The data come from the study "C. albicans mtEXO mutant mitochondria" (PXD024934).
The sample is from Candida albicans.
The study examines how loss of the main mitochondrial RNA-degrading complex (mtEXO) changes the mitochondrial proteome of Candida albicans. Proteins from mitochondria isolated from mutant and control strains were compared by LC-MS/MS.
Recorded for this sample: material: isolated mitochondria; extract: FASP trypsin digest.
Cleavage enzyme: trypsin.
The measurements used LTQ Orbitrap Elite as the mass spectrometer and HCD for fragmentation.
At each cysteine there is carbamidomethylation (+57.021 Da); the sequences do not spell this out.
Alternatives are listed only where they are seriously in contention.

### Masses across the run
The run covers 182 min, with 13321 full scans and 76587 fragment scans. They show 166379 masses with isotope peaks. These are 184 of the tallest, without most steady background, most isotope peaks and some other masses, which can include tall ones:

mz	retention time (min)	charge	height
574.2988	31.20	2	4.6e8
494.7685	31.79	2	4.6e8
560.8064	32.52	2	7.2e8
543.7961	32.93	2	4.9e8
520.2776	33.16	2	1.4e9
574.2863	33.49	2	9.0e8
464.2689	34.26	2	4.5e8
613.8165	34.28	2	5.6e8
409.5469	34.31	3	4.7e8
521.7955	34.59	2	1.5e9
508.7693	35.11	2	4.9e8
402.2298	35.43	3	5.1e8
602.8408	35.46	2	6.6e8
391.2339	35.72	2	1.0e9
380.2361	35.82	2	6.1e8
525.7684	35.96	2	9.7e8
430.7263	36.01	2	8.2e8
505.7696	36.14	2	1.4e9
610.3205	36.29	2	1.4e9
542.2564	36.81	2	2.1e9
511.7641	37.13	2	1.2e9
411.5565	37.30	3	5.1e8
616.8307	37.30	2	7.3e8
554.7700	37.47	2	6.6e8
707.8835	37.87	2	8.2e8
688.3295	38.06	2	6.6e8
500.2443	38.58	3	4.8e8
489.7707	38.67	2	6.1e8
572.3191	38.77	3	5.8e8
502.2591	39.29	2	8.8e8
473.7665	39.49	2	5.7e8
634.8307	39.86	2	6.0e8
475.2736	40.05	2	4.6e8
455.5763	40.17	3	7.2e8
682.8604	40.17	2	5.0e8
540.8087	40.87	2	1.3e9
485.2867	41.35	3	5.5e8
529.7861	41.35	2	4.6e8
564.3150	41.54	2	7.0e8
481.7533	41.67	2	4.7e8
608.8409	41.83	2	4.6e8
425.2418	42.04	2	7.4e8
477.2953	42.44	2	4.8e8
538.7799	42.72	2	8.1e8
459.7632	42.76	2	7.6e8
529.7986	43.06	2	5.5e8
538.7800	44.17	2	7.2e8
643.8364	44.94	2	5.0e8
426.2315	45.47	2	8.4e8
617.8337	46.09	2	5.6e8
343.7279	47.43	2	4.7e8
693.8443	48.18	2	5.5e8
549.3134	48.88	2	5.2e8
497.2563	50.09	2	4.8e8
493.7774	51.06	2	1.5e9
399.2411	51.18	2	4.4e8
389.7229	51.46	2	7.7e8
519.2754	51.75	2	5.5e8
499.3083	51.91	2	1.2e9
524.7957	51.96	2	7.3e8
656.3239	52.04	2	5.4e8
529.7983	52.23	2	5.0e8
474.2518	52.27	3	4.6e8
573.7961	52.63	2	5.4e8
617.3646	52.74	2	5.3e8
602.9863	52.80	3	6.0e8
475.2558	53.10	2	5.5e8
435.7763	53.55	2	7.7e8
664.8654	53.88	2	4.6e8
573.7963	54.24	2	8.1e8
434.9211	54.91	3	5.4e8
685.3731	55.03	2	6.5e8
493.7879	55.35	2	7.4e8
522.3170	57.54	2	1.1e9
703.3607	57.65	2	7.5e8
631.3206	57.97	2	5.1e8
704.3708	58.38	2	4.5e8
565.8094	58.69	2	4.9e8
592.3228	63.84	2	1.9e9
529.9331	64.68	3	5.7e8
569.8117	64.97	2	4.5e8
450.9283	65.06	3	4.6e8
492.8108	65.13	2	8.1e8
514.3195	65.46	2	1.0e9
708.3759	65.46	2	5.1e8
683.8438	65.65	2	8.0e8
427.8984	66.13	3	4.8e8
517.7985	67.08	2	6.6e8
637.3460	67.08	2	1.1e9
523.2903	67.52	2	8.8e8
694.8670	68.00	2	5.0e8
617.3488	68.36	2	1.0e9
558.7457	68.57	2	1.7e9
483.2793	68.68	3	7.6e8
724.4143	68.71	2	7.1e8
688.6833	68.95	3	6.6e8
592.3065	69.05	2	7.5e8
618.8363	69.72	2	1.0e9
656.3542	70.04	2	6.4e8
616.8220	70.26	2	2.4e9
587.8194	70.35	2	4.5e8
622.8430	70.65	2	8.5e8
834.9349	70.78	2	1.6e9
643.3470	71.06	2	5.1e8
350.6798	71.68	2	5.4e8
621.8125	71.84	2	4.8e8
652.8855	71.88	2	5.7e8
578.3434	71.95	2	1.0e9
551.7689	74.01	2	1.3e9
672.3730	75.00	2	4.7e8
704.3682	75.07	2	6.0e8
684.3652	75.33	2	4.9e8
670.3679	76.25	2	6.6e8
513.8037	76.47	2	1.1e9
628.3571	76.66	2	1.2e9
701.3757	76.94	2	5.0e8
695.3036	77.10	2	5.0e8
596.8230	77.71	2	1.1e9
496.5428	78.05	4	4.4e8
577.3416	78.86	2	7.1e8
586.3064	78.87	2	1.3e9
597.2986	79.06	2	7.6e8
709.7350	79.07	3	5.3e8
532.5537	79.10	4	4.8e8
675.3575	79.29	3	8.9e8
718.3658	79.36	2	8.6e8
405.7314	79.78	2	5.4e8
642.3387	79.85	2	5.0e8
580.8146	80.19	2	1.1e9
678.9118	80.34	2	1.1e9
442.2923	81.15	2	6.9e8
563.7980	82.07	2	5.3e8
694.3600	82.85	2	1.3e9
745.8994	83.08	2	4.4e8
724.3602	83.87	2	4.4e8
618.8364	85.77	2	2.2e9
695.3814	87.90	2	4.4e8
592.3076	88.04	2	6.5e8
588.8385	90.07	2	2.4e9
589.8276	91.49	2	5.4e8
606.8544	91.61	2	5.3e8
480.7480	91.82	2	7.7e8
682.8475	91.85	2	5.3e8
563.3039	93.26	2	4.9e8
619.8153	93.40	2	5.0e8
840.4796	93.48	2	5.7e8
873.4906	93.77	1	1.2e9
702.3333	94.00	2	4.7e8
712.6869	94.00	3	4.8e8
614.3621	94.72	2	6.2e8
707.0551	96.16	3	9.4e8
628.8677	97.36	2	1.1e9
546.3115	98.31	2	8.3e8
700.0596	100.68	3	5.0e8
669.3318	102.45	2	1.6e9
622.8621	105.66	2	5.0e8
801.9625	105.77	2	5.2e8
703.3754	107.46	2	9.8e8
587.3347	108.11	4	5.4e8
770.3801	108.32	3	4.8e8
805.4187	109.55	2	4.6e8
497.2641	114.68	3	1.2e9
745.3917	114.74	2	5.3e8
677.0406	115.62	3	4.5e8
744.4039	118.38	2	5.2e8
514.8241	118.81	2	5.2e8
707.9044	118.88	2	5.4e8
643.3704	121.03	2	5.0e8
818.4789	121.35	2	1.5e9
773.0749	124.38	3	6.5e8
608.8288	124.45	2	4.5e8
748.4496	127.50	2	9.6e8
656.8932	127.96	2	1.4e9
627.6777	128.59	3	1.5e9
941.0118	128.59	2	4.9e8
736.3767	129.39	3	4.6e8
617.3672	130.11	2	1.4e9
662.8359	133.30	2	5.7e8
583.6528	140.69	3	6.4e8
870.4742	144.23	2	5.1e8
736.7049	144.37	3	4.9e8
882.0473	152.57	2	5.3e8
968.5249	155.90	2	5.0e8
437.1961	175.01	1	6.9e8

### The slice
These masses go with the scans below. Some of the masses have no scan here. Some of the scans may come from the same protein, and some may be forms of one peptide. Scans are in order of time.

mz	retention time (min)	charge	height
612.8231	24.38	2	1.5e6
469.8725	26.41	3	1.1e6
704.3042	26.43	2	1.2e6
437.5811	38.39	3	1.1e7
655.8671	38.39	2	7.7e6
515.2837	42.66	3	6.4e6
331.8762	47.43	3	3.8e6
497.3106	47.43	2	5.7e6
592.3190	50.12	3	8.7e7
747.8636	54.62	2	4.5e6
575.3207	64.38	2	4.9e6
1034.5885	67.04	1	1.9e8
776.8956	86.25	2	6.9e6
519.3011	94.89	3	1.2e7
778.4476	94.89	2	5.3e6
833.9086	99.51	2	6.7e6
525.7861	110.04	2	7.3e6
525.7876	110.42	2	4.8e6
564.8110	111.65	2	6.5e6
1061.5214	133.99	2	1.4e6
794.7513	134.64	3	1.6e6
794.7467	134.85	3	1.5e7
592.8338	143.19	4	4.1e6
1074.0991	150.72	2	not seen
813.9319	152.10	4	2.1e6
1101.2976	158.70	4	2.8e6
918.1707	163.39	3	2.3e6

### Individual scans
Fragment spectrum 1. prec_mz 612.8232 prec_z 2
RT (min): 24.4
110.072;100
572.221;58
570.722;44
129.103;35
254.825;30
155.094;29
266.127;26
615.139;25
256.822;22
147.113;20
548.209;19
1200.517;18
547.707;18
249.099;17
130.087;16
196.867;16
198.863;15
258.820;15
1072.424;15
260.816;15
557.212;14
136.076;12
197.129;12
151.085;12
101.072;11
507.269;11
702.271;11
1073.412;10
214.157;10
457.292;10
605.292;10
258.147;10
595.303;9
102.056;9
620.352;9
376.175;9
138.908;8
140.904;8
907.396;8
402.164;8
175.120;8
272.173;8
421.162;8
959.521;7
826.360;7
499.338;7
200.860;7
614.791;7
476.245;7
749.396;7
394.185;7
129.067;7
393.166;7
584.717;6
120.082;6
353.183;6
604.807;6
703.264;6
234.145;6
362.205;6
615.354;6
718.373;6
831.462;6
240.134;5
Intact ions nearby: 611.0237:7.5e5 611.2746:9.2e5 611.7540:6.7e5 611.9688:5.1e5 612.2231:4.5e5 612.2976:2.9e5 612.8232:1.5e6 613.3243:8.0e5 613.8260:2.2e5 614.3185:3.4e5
Call: HQQLLENSQK, probability 0.99
Annotated peaks: 147.113 -> y1, 362.205 -> y3, 476.245 -> y4, 605.292 -> y5, 718.373 -> y6, 831.462 -> y7, 959.521 -> y8, 266.127 -> b2, 394.185 -> b3, 507.269 -> b4, 620.352 -> b5, 749.396 -> b6, 129.103 -> y1-H2O, 130.087 -> y1-NH3, 258.147 -> y2-NH3, 249.099 -> b2-NH3, 376.175 -> b3-H2O, 101.072 -> immonium Q, 102.056 -> immonium E, 110.072 -> immonium H

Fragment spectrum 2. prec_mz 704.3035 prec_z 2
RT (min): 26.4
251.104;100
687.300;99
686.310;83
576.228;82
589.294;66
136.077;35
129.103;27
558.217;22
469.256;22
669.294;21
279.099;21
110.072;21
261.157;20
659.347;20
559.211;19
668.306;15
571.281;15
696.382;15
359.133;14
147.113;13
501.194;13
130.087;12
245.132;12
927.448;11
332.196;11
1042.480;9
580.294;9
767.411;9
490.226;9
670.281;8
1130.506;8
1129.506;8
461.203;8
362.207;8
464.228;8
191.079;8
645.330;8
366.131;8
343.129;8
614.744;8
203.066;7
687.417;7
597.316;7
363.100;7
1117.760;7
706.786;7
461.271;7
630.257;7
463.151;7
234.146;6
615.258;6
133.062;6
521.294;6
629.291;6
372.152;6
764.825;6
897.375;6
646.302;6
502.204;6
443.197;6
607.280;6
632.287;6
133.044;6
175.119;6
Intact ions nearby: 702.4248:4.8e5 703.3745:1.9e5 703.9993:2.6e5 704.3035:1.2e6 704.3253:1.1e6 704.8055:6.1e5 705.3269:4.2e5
Call: DYSDCAVQHANK, probability 0.99
Annotated peaks: 147.113 -> y1, 261.157 -> y2, 332.196 -> y3, 469.256 -> y4, 597.316 -> y5, 696.382 -> y6, 767.411 -> y7, 927.448 -> y8, 464.228 -> y8²⁺, 1042.480 -> y9, 1129.506 -> y10, 279.099 -> b2, 366.131 -> b3, 129.103 -> y1-H2O, 130.087 -> y1-NH3, 580.294 -> y5-NH3, 463.151 -> b4-H2O, 251.104 -> a2, 363.100 -> int. SDC, 110.072 -> immonium H, 133.044 -> immonium C(cam), 136.077 -> immonium Y, 1130.506 -> y10 iso1

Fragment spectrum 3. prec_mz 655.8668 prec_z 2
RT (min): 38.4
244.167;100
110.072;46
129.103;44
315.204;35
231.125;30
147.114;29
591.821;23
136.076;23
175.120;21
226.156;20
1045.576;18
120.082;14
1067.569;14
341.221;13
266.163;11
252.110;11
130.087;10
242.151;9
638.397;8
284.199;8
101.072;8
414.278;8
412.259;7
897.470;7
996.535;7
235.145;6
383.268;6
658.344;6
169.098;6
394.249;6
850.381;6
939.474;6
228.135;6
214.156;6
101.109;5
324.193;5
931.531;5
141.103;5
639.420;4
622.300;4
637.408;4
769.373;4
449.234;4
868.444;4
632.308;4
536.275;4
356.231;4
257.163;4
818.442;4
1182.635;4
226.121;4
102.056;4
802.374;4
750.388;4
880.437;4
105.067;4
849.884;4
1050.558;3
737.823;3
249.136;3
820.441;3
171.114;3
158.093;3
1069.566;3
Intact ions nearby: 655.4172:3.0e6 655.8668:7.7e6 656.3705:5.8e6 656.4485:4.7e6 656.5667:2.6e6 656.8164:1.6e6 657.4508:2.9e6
Call: KHNLEQFVAPK, probability 0.99
Annotated peaks: 147.114 -> y1, 244.167 -> y2, 315.204 -> y3, 414.278 -> y4, 818.442 -> y7, 931.531 -> y8, 1045.576 -> y9, 1182.635 -> y10, 591.821 -> y10²⁺, 266.163 -> b2, 750.388 -> b6, 897.470 -> b7, 449.234 -> b7²⁺, 996.535 -> b8, 1067.569 -> b9, 129.103 -> y1-H2O, 130.087 -> y1-NH3, 226.156 -> y2-H2O, 249.136 -> b2-NH3, 880.437 -> b7-NH3, 101.109 -> a1, 141.103 -> int. AP-CO, 169.098 -> int. AP, 171.114 -> int. VA, 228.135 -> int. NL, 252.110 -> int. HN, 101.072 -> immonium Q, 102.056 -> immonium E, 110.072 -> immonium H, 120.082 -> immonium F

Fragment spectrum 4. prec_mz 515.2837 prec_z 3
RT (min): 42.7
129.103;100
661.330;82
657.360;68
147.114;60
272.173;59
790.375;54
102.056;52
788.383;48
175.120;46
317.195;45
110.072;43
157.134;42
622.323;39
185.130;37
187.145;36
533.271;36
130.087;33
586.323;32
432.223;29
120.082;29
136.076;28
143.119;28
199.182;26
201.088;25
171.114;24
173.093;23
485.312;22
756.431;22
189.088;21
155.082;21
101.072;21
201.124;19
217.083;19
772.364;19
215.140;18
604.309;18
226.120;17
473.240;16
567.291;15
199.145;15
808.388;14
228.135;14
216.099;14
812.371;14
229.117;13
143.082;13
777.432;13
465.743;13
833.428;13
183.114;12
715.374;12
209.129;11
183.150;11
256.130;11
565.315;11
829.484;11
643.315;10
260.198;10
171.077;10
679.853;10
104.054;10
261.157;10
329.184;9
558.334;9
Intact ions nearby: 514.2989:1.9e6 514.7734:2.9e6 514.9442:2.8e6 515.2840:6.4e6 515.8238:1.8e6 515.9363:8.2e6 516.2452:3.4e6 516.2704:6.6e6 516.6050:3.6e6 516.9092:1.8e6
Call: IALNTNKPGDDGSLK via the M+1 peak, probability 0.70 / anything else, probability 0.30
Annotated peaks: 147.114 -> y1, 260.198 -> y2, 788.383 -> y8, 679.853 -> y13²⁺, 715.374 -> y14²⁺, 185.130 -> b2, 129.103 -> y1-H2O, 130.087 -> y1-NH3, 157.134 -> a2

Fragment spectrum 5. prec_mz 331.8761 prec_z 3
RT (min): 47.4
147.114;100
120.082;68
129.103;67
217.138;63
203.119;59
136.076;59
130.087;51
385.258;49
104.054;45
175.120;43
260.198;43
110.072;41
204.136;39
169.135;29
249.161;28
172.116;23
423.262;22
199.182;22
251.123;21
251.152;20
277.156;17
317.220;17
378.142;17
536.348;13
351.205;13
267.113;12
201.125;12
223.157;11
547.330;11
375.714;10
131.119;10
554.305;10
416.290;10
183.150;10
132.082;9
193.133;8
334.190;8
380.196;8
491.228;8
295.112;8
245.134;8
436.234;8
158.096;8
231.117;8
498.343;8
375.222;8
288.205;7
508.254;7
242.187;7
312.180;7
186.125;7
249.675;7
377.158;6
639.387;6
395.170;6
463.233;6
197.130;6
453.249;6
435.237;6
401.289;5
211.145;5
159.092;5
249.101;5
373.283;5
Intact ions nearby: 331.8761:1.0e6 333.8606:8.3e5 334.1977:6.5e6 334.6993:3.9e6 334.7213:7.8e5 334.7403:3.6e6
Call: LLQEHILK, probability 0.95
Annotated peaks: 147.114 -> y1, 260.198 -> y2, 373.283 -> y3, 639.387 -> y5, 129.103 -> y1-H2O, 130.087 -> y1-NH3, 242.187 -> y2-H2O, 375.222 -> y6-H2O²⁺, 375.714 -> y6-NH3²⁺, 199.182 -> a2, 377.158 -> int. QEH-H2O, 395.170 -> int. QEH, 508.254 -> int. LQEH, 110.072 -> immonium H

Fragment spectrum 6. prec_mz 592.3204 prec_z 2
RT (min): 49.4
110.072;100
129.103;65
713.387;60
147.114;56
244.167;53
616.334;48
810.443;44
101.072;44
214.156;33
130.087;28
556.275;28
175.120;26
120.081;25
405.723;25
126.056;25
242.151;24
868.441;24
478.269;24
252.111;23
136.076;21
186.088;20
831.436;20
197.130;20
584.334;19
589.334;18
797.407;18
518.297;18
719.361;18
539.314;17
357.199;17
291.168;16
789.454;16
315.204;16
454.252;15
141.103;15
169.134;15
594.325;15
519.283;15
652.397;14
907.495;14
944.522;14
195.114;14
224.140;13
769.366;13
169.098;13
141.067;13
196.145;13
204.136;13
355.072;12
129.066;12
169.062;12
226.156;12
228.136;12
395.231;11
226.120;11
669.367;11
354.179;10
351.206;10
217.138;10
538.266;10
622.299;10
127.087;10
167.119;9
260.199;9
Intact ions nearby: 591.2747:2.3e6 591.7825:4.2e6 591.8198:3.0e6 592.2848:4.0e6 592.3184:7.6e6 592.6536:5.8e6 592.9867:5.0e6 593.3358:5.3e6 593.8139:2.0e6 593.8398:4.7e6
Call: HNLEQFVAPK via the M+1 peak, probability 0.99
Annotated peaks: 147.114 -> y1, 244.167 -> y2, 315.204 -> y3, 252.111 -> b2, 622.299 -> b5, 769.366 -> b6, 868.441 -> b7, 129.103 -> y1-H2O, 130.087 -> y1-NH3, 226.156 -> y2-H2O, 101.072 -> immonium Q, 110.072 -> immonium H, 120.081 -> immonium F

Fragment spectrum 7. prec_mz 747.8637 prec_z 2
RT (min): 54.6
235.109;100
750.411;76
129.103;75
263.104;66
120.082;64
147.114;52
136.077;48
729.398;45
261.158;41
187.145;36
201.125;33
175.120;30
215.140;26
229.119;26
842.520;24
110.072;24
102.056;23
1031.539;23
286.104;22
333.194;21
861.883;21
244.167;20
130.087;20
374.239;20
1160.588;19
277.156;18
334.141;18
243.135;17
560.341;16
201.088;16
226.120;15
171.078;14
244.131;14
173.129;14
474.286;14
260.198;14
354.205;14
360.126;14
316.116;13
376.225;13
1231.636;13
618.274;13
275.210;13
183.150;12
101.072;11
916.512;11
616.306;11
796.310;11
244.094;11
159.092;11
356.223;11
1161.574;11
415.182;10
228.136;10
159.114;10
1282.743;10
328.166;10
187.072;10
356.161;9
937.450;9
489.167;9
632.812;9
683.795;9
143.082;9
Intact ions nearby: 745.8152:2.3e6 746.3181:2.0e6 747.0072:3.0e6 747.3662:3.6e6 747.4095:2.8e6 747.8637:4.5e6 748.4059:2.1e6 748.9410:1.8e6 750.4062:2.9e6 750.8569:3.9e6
Call: DFAEDENLGEVKK via the M+1 peak, probability 0.99
Annotated peaks: 147.114 -> y1, 275.210 -> y2, 560.341 -> y5, 916.512 -> y8, 1031.539 -> y9, 1160.588 -> y10, 1231.636 -> y11, 616.306 -> y11²⁺, 263.104 -> b2, 334.141 -> b3, 129.103 -> y1-H2O, 130.087 -> y1-NH3, 235.109 -> a2, 316.116 -> int. AED, 102.056 -> immonium E, 120.082 -> immonium F

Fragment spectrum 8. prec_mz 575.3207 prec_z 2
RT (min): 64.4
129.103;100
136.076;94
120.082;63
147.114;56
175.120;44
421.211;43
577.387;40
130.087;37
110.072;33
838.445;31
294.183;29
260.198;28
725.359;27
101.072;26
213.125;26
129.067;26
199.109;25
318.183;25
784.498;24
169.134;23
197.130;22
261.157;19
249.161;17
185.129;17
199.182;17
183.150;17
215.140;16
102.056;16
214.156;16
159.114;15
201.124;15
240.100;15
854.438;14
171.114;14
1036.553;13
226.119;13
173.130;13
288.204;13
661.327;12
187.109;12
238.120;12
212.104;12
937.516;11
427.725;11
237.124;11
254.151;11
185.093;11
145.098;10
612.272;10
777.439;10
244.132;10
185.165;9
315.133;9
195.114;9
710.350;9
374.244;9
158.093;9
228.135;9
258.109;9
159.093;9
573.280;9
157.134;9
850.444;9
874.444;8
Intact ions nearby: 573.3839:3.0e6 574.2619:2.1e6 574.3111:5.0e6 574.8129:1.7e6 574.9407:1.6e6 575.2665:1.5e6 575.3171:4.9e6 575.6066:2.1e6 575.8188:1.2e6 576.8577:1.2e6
Call: QEIFQQLNK via the M+2 peak, probability 0.90
Annotated peaks: 147.114 -> y1, 261.157 -> y2, 374.244 -> y3, 777.439 -> y6, 258.109 -> b2, 129.103 -> y1-H2O, 130.087 -> y1-NH3, 244.132 -> y2-NH3, 240.100 -> b2-H2O, 101.072 -> a1, 102.056 -> immonium E, 120.082 -> immonium F

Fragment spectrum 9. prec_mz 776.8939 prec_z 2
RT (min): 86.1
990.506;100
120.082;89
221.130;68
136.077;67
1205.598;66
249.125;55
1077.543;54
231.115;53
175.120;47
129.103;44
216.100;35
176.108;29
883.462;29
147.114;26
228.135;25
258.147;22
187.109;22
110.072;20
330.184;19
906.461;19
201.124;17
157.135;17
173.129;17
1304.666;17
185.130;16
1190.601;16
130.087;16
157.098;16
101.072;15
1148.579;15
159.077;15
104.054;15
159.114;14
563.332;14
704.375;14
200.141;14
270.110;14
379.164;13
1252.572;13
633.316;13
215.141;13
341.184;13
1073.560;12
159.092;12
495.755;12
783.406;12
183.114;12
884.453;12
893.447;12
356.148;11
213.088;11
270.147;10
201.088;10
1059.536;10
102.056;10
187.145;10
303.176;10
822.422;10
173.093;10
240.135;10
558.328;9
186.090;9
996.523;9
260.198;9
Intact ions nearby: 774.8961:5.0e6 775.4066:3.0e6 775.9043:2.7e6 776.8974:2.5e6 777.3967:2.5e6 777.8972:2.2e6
Call: FTVGASPDSQFLQR, probability 0.99
Annotated peaks: 175.120 -> y1, 303.176 -> y2, 563.332 -> y4, 893.447 -> y7, 990.506 -> y8, 495.755 -> y8²⁺, 1077.543 -> y9, 1148.579 -> y10, 1205.598 -> y11, 1304.666 -> y12, 249.125 -> b2, 1059.536 -> y9-H2O, 231.115 -> b2-H2O, 330.184 -> b3-H2O, 221.130 -> a2, 129.103 -> int. VG-CO, 157.098 -> int. VG, 159.077 -> int. AS, 173.129 -> int. TV-CO, 183.114 -> int. TV-H2O, 201.124 -> int. TV, 213.088 -> int. PD, 216.100 -> int. SQ, 228.135 -> int. VGA, 240.135 -> int. TVG-H2O, 258.147 -> int. TVG, 101.072 -> immonium Q, 120.082 -> immonium F

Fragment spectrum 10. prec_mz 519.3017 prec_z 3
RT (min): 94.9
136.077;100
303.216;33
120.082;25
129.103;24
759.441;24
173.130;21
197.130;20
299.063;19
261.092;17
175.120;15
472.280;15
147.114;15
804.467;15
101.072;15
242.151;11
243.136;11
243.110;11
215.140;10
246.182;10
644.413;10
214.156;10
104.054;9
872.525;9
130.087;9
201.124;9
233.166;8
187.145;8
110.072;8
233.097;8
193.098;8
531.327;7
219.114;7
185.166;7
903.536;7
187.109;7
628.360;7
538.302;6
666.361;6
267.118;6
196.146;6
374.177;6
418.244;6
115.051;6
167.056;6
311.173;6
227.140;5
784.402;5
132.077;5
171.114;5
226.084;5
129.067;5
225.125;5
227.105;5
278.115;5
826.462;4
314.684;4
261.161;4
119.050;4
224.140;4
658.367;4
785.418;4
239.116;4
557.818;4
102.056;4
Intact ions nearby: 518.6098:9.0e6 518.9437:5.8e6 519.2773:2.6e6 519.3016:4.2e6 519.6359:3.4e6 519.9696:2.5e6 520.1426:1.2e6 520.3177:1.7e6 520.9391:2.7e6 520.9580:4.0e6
Call: QLSINQIDLLDKR, probability 0.99
Annotated peaks: 175.120 -> y1, 303.216 -> y2, 418.244 -> y3, 531.327 -> y4, 644.413 -> y5, 759.441 -> y6, 872.525 -> y7, 557.818 -> y9²⁺, 242.151 -> b2, 224.140 -> b2-H2O, 225.125 -> b2-NH3, 311.173 -> b3-H2O, 538.302 -> b5-H2O, 666.361 -> b6-H2O, 101.072 -> a1, 214.156 -> a2
Probably co-isolated: GGYMELVGFKPEVK, 3+, precursor 518.61. Ions: 115.051 -> b2, 147.114 -> y1, 246.182 -> y2, 278.115 -> b3, 472.280 -> y4, 804.467 -> y7, 903.536 -> y8

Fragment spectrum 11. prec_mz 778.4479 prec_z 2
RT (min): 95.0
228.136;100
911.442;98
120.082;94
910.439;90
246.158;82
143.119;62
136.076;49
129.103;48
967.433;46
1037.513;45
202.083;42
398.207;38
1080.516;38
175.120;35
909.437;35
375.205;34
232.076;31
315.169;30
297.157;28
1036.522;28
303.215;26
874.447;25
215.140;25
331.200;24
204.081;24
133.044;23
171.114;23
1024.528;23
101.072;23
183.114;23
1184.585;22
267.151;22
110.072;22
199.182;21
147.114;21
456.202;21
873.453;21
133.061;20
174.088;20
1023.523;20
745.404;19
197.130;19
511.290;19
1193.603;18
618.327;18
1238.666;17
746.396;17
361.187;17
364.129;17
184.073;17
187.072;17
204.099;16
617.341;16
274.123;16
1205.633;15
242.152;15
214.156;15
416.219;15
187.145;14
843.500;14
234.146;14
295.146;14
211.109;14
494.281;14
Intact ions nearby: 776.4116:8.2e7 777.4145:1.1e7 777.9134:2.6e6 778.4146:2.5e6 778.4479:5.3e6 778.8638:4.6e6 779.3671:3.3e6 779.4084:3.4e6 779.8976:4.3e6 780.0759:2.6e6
The same neutral mass as scan 10, at another charge and at about the same time. Recurring here: that scan's b2, y1 and y2.
Call: QLSINQIDLLDKR, probability 0.90
Annotated peaks: 175.120 -> y1, 303.215 -> y2, 242.152 -> b2, 101.072 -> a1, 214.156 -> a2

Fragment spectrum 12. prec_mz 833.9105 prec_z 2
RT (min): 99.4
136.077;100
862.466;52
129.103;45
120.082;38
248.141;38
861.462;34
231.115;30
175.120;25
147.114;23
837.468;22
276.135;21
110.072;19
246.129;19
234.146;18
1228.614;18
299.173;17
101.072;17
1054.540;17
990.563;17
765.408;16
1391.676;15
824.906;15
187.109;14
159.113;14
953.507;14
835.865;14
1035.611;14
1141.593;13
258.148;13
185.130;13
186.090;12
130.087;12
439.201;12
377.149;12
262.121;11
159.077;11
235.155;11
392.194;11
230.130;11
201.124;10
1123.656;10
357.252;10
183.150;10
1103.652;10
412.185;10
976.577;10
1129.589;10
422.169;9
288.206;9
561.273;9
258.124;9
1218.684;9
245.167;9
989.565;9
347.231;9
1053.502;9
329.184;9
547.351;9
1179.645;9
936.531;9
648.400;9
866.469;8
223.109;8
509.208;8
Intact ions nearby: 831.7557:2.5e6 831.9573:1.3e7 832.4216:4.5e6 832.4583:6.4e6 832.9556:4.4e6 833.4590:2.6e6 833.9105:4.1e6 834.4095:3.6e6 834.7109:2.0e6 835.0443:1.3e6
Call: QFYSSTSSMTSLLSK, probability 0.99
Annotated peaks: 147.114 -> y1, 234.146 -> y2, 347.231 -> y3, 547.351 -> y5, 648.400 -> y6, 866.469 -> y8, 953.507 -> y9, 1054.540 -> y10, 1141.593 -> y11, 1228.614 -> y12, 1391.676 -> y13, 276.135 -> b2, 439.201 -> b3, 129.103 -> y1-H2O, 130.087 -> y1-NH3, 258.124 -> b2-H2O, 422.169 -> b3-NH3, 509.208 -> b4-NH3, 101.072 -> a1, 248.141 -> a2, 824.906 -> p-H2O²⁺, 201.124 -> int. SL, 120.082 -> immonium F, 136.077 -> immonium Y

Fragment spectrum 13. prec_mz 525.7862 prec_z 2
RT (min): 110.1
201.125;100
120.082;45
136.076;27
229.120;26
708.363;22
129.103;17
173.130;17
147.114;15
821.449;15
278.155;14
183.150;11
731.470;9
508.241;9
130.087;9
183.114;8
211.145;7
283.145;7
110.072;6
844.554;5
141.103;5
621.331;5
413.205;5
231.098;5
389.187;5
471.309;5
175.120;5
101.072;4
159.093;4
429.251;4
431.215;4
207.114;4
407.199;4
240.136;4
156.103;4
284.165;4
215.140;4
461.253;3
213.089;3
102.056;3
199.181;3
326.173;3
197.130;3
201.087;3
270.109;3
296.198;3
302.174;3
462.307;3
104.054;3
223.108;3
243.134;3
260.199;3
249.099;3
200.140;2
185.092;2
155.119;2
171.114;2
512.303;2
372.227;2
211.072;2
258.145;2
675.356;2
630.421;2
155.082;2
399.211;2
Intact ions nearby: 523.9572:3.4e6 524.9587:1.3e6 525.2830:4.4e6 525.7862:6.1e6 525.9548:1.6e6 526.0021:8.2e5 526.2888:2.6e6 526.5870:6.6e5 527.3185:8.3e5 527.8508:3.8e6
Call: DLLSLTEMK via the M+1 peak, probability 0.90
Annotated peaks: 147.114 -> y1, 278.155 -> y2, 407.199 -> y3, 508.241 -> y4, 621.331 -> y5, 708.363 -> y6, 821.449 -> y7, 229.120 -> b2, 129.103 -> y1-H2O, 130.087 -> y1-NH3, 389.187 -> y3-H2O, 201.125 -> a2, 197.130 -> int. LT-H2O, 213.089 -> int. TE-H2O, 215.140 -> int. LT, 231.098 -> int. TE, 302.174 -> int. SLT, 431.215 -> int. SLTE, 102.056 -> immonium E, 104.054 -> immonium M

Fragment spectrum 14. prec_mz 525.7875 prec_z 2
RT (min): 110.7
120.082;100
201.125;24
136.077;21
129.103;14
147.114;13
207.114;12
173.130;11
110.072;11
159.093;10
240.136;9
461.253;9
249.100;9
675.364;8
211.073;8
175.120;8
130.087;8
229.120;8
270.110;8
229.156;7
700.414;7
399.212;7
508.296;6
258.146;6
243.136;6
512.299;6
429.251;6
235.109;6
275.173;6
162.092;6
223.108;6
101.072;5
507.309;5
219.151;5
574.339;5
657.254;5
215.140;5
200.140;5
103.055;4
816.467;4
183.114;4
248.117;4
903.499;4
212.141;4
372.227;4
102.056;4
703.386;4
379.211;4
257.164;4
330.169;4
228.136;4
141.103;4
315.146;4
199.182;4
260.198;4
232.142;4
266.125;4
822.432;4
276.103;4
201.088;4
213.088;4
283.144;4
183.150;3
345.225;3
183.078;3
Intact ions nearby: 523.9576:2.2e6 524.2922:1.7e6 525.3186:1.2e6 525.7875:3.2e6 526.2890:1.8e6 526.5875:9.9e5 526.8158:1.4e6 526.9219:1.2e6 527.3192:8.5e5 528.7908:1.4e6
Call: FSLEIWQK, probability 0.99
Annotated peaks: 147.114 -> y1, 275.173 -> y2, 461.253 -> y3, 574.339 -> y4, 703.386 -> y5, 816.467 -> y6, 903.499 -> y7, 235.109 -> b2, 129.103 -> y1-H2O, 130.087 -> y1-NH3, 257.164 -> y2-H2O, 258.146 -> y2-NH3, 207.114 -> a2, 330.169 -> int. SLE, 101.072 -> immonium Q, 102.056 -> immonium E, 120.082 -> immonium F, 159.093 -> immonium W

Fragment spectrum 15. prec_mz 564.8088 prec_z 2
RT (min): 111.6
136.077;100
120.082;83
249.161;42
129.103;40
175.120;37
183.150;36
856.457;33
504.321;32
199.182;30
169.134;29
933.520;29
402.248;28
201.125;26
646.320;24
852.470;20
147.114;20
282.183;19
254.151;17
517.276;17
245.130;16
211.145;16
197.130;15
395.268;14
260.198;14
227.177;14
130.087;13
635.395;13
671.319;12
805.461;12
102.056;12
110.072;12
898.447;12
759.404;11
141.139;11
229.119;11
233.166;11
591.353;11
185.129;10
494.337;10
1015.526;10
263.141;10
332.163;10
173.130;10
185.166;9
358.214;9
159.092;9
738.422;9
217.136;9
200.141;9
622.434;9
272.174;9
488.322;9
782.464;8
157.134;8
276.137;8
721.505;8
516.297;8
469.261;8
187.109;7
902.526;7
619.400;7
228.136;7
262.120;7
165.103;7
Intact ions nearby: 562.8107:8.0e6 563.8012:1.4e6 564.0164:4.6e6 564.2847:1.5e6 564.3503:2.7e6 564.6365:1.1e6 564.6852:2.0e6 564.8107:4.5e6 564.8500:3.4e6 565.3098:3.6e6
Call: IYNFSPFLK, probability 0.99
Annotated peaks: 147.114 -> y1, 260.198 -> y2, 504.321 -> y4, 591.353 -> y5, 738.422 -> y6, 852.470 -> y7, 1015.526 -> y8, 129.103 -> y1-H2O, 130.087 -> y1-NH3, 249.161 -> a2, 332.163 -> int. FSP, 358.214 -> int. PFL, 120.082 -> immonium F, 136.077 -> immonium Y

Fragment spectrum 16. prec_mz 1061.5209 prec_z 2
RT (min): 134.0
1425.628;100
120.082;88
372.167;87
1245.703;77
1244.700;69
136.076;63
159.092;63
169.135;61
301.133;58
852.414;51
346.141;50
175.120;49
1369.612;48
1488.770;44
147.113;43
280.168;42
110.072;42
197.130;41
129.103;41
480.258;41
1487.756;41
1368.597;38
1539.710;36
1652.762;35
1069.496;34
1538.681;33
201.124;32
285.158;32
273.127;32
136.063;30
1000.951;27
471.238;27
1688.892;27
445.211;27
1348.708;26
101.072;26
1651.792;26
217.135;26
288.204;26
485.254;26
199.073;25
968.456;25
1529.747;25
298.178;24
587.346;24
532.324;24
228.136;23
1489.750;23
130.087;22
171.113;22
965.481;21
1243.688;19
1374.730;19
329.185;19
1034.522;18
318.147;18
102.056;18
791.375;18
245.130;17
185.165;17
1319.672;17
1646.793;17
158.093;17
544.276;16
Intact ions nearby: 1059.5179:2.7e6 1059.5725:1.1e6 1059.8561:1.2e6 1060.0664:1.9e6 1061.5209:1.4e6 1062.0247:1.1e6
Call: WNAVIIGPSDTPFEDGTFR, probability 0.99
Annotated peaks: 175.120 -> y1, 480.258 -> y4, 968.456 -> y8, 1069.496 -> y9, 1368.597 -> y12, 1425.628 -> y13, 1651.792 -> y15, 301.133 -> b2, 372.167 -> b3, 471.238 -> b4, 158.093 -> y1-NH3, 285.158 -> int. NAV, 102.056 -> immonium E, 120.082 -> immonium F, 159.092 -> immonium W

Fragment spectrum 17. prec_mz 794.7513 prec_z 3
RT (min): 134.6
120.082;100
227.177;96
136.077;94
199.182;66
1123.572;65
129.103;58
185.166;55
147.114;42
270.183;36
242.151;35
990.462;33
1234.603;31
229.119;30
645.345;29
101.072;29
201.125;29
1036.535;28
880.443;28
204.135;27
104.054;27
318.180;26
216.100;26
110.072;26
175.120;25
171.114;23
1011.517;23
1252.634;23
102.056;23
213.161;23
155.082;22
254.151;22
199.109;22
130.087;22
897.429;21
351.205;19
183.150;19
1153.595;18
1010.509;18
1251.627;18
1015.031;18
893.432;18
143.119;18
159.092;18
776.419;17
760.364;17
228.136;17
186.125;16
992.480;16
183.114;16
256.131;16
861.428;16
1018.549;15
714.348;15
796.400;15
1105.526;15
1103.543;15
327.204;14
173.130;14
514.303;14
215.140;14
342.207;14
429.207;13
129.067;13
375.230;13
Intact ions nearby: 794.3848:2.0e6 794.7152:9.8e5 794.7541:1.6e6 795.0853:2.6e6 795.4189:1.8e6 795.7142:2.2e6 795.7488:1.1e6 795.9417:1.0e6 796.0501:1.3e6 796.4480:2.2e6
Call: LVGLYDNLNQEIIHDMPLER, probability 0.90
Annotated peaks: 175.120 -> y1, 514.303 -> y4, 645.345 -> y5, 760.364 -> y6, 897.429 -> y7, 1010.509 -> y8, 1123.572 -> y9, 1252.634 -> y10, 861.428 -> y14²⁺, 213.161 -> b2, 270.183 -> b3, 992.480 -> y8-H2O, 1234.603 -> y10-H2O, 185.166 -> a2, 101.072 -> immonium Q, 102.056 -> immonium E, 104.054 -> immonium M, 110.072 -> immonium H, 136.077 -> immonium Y

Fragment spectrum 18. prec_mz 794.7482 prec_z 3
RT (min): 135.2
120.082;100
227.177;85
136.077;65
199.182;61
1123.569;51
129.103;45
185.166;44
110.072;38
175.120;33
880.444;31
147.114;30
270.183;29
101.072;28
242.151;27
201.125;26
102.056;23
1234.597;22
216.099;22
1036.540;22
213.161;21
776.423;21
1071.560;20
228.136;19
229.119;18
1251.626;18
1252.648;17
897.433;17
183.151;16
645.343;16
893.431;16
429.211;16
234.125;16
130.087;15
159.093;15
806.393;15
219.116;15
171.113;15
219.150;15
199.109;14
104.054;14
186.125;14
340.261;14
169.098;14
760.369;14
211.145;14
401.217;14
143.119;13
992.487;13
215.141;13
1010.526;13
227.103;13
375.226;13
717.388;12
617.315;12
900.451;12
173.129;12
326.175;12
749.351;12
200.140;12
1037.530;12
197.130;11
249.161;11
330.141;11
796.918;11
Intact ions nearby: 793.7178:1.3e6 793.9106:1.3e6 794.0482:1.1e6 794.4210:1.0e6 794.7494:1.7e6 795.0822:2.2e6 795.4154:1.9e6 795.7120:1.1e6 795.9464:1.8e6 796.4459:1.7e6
Same precursor as scan 17. The peaks in common include scan 17's b2, b3, y1, y5, y6, y7 and y10.
Call: LVGLYDNLNQEIIHDMPLER, probability 0.90
Annotated peaks: 175.120 -> y1, 645.343 -> y5, 760.369 -> y6, 897.433 -> y7, 1252.648 -> y10, 213.161 -> b2, 270.183 -> b3, 185.166 -> a2, 101.072 -> immonium Q, 102.056 -> immonium E, 104.054 -> immonium M, 110.072 -> immonium H, 136.077 -> immonium Y

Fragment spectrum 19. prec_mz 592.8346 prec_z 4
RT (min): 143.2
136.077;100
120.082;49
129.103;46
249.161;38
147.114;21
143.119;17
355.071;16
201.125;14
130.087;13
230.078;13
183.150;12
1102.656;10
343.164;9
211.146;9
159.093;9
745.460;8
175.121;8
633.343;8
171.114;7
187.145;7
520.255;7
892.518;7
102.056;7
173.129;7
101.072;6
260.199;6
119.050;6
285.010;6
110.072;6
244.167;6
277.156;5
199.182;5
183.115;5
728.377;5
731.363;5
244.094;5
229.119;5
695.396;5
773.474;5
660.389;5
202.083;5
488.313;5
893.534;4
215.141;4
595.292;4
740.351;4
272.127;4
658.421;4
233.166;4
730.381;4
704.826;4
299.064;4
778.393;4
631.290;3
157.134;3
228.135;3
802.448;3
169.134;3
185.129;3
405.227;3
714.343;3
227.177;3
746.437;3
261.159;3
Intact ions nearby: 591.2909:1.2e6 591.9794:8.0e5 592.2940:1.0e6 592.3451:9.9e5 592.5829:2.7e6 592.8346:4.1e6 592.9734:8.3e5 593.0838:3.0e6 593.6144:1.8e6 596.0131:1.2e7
Call: YINDIKDQFKPLFSGIDLIK via the M+1 peak, probability 0.90
Annotated peaks: 147.114 -> y1, 260.199 -> y2, 187.145 -> y3²⁺, 488.313 -> y4, 658.421 -> y6, 745.460 -> y7, 892.518 -> y8, 1102.656 -> y10, 277.156 -> b2, 129.103 -> y1-H2O, 130.087 -> y1-NH3, 802.448 -> y14-NH3²⁺, 730.381 -> b6-NH3, 249.161 -> a2, 143.119 -> int. GI-CO, 171.114 -> int. GI, 183.150 -> int. PL-CO, 199.182 -> int. LI-CO, 201.125 -> int. DI-CO, 202.083 -> int. ND-CO, 211.146 -> int. PL, 227.177 -> int. LI, 228.135 -> int. IN, 229.119 -> int. DI, 230.078 -> int. ND, 233.166 -> int. LF-CO, 244.094 -> int. DQ, 261.159 -> int. LF, 343.164 -> int. IND, 101.072 -> immonium Q, 120.082 -> immonium F, 136.077 -> immonium Y

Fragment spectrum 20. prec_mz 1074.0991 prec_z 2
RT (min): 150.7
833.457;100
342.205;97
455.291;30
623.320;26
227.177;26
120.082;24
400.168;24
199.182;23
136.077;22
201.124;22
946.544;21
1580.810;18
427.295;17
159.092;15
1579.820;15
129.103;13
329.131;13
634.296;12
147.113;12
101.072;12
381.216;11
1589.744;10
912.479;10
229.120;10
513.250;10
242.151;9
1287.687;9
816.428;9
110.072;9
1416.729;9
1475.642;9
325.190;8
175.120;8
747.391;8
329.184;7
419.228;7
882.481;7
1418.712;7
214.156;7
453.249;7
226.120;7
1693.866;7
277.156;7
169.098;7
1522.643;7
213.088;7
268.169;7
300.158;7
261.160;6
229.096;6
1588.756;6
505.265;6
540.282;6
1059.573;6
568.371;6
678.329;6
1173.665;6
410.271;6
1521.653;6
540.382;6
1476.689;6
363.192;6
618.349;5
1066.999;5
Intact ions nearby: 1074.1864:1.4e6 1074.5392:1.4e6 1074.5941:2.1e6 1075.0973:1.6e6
Call: ILDIIYENNLLPINQSFK, probability 0.99
Annotated peaks: 147.113 -> y1, 381.216 -> y3, 623.320 -> y5, 833.457 -> y7, 946.544 -> y8, 1173.665 -> y10, 1287.687 -> y11, 1416.729 -> y12, 1579.820 -> y13, 227.177 -> b2, 342.205 -> b3, 455.291 -> b4, 568.371 -> b5, 129.103 -> y1-H2O, 277.156 -> y2-NH3, 816.428 -> y7-NH3, 199.182 -> a2, 427.295 -> a4, 540.382 -> a5, 201.124 -> int. LD-CO, 229.096 -> int. NN, 229.120 -> int. LD, 325.190 -> int. PIN, 453.249 -> int. PINQ, 505.265 -> int. DIIY, 540.282 -> int. PINQS, 101.072 -> immonium Q, 120.082 -> immonium F, 136.077 -> immonium Y, 1580.810 -> y13 iso1

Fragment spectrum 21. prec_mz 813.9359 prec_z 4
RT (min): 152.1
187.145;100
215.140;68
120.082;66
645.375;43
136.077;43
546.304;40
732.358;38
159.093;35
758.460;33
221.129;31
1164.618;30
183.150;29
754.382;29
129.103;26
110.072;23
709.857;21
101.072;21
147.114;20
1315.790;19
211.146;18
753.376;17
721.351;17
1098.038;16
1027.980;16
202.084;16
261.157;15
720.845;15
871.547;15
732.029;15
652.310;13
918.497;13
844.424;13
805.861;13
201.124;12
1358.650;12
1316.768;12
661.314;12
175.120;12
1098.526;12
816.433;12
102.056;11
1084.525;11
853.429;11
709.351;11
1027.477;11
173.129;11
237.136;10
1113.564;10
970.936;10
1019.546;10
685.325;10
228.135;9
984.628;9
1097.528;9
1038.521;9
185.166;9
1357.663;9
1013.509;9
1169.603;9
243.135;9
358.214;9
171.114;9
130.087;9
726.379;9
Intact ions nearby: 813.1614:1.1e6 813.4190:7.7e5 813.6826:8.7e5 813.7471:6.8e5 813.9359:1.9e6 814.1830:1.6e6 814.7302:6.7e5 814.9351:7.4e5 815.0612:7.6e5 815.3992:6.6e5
Call: TILPITENGSPYFHGGHDPSFLLLVSNLGR via the M+1 peak, probability 0.80 / TILPITEN[Deamidated]GSPYFHGGHDPSFLLLVSNLGR, probability 0.10
Annotated peaks under the best match: 175.120 -> y1, 546.304 -> y5, 645.375 -> y6, 758.460 -> y7, 871.547 -> y8, 984.628 -> y9, 1315.790 -> y12, 1357.663 -> y25²⁺, 215.140 -> b2, 187.145 -> a2, 102.056 -> immonium E, 110.072 -> immonium H, 120.082 -> immonium F, 136.077 -> immonium Y

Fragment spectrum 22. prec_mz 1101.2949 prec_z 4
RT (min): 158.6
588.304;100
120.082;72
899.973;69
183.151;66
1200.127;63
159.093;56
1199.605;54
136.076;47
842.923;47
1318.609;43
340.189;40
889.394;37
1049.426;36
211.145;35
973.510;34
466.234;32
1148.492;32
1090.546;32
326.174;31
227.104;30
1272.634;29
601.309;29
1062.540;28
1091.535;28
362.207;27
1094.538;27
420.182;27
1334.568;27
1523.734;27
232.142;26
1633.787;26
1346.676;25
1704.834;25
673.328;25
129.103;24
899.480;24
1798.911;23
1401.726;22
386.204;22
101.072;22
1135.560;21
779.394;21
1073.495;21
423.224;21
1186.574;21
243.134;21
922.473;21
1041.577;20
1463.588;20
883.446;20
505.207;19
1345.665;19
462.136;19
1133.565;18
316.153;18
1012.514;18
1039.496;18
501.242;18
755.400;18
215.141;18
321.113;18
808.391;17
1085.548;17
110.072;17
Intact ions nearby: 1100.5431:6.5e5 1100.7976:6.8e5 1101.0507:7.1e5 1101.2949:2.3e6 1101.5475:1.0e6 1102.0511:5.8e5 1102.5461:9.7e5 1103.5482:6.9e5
Call: NVFDVHIHQPGTPLEIPEVFQPIETVQWVCGEDPENTK via the M+3 peak, probability 0.80 / NVFDVHIHQPGTPLEIPEVFQPIETVQ[Deamidated]WVCGEDPENTK via the M+2 peak, probability 0.05 / anything else, probability 0.15
Annotated peaks under the best match: 362.207 -> y3, 588.304 -> y5, 889.394 -> y8, 1049.426 -> y9, 1148.492 -> y10, 1334.568 -> y11, 1090.546 -> b9, 1345.665 -> b12, 673.328 -> b12²⁺, 842.923 -> b15²⁺, 899.480 -> b16²⁺, 1012.514 -> b18²⁺, 1199.605 -> b21²⁺, 1346.676 -> b35³⁺, 129.103 -> y1-H2O, 808.391 -> b7-NH3, 1073.495 -> b9-NH3, 326.174 -> int. PEV, 340.189 -> int. PLE, 101.072 -> immonium Q, 110.072 -> immonium H, 120.082 -> immonium F, 159.093 -> immonium W

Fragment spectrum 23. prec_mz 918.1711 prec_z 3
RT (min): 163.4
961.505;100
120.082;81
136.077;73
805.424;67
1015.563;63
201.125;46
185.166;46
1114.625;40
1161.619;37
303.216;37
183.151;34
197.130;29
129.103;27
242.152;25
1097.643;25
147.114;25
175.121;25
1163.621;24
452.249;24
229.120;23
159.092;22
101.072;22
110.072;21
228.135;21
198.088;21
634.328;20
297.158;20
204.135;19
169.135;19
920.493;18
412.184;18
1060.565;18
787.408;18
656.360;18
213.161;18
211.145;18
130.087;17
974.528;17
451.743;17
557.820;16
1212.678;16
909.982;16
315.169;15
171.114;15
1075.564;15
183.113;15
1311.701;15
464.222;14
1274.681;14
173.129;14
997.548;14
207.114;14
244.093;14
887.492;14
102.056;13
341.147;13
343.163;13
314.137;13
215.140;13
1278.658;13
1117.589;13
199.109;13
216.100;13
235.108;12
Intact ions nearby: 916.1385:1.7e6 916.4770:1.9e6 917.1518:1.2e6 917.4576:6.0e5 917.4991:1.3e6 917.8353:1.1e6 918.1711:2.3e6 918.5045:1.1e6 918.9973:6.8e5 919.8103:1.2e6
Call: HPILSQEPIVQSFLTVPTDLTTWK via the M+2 peak, probability 0.90
Annotated peaks: 147.114 -> y1, 961.505 -> y8, 1060.565 -> y9, 1161.619 -> y10, 805.424 -> b7, 451.743 -> b8²⁺, 1015.563 -> b9, 1114.625 -> b10, 557.820 -> b10²⁺, 129.103 -> y1-H2O, 130.087 -> y1-NH3, 787.408 -> b7-H2O, 997.548 -> b9-H2O, 1311.701 -> b12-H2O, 656.360 -> b12-H2O²⁺, 297.158 -> int. VQS-H2O, 314.137 -> int. PTD, 315.169 -> int. VQS, 101.072 -> immonium Q, 102.056 -> immonium E, 110.072 -> immonium H, 120.082 -> immonium F, 159.092 -> immonium W, 452.249 -> b8²⁺ iso1

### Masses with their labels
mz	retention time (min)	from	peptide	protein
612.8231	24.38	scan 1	HQQLLENSQK	PET127
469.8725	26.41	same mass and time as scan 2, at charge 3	DYSDCAVQHANK	SRO77
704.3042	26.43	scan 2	DYSDCAVQHANK	SRO77
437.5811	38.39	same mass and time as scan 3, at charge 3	KHNLEQFVAPK	PET127
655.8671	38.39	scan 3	KHNLEQFVAPK	PET127
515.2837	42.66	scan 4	IALNTNKPGDDGSLK via the M+1 peak (uncertain)	PET127, if the peptide is right
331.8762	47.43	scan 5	LLQEHILK	PET127
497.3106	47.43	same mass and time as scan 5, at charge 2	LLQEHILK	PET127
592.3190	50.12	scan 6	HNLEQFVAPK via the M+1 peak	PET127
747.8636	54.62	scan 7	DFAEDENLGEVKK via the M+1 peak	PET127
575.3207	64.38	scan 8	QEIFQQLNK via the M+2 peak	MVP1
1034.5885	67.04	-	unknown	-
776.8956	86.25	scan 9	FTVGASPDSQFLQR	a variant or close relative of MVP1
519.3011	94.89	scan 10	QLSINQIDLLDKR	MVP1
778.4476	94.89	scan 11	QLSINQIDLLDKR	MVP1
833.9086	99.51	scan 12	QFYSSTSSMTSLLSK	PET127
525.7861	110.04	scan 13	DLLSLTEMK via the M+1 peak	-
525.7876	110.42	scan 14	FSLEIWQK	PET127
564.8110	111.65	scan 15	IYNFSPFLK	PET127
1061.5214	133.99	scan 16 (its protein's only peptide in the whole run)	WNAVIIGPSDTPFEDGTFR	UBC2 (rests on one peptide)
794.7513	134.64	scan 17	LVGLYDNLNQEIIHDMPLER	MVP1
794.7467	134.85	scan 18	LVGLYDNLNQEIIHDMPLER	MVP1
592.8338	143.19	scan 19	YINDIKDQFKPLFSGIDLIK via the M+1 peak	MVP1
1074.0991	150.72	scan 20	ILDIIYENNLLPINQSFK	MVP1
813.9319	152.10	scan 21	TILPITENGSPYFHGGHDPSFLLLVSNLGR via the M+1 peak (uncertain)	SRO77
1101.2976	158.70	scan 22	NVFDVHIHQPGTPLEIPEVFQPIETVQWVCGEDPENTK via the M+3 peak (uncertain)	SRO77
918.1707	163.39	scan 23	HPILSQEPIVQSFLTVPTDLTTWK via the M+2 peak	MVP1

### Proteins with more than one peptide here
- Scans 1, 3, 5, 6, 7, 12, 14 and 15: 8 peptides of Pet127p (PET127, A0A1D8PF16). These scans cover residues 160-170, 200-208, 230-239, 243-257, 513-528 and 579-591 of its 705 residues. Scan 4 may belong here too.
- Scans 2, 21 and 22: 3 peptides of Rab GTPase-binding protein (SRO77, Q59RK1). These scans cover residues 294-331, 395-424 and 601-612 of its 1076 residues.
- Scans 8, 9, 10, 11, 17, 18, 19, 20 and 23: 7 peptides of Sorting nexin MVP1 (MVP1, Q3MPQ4) or of its close relatives.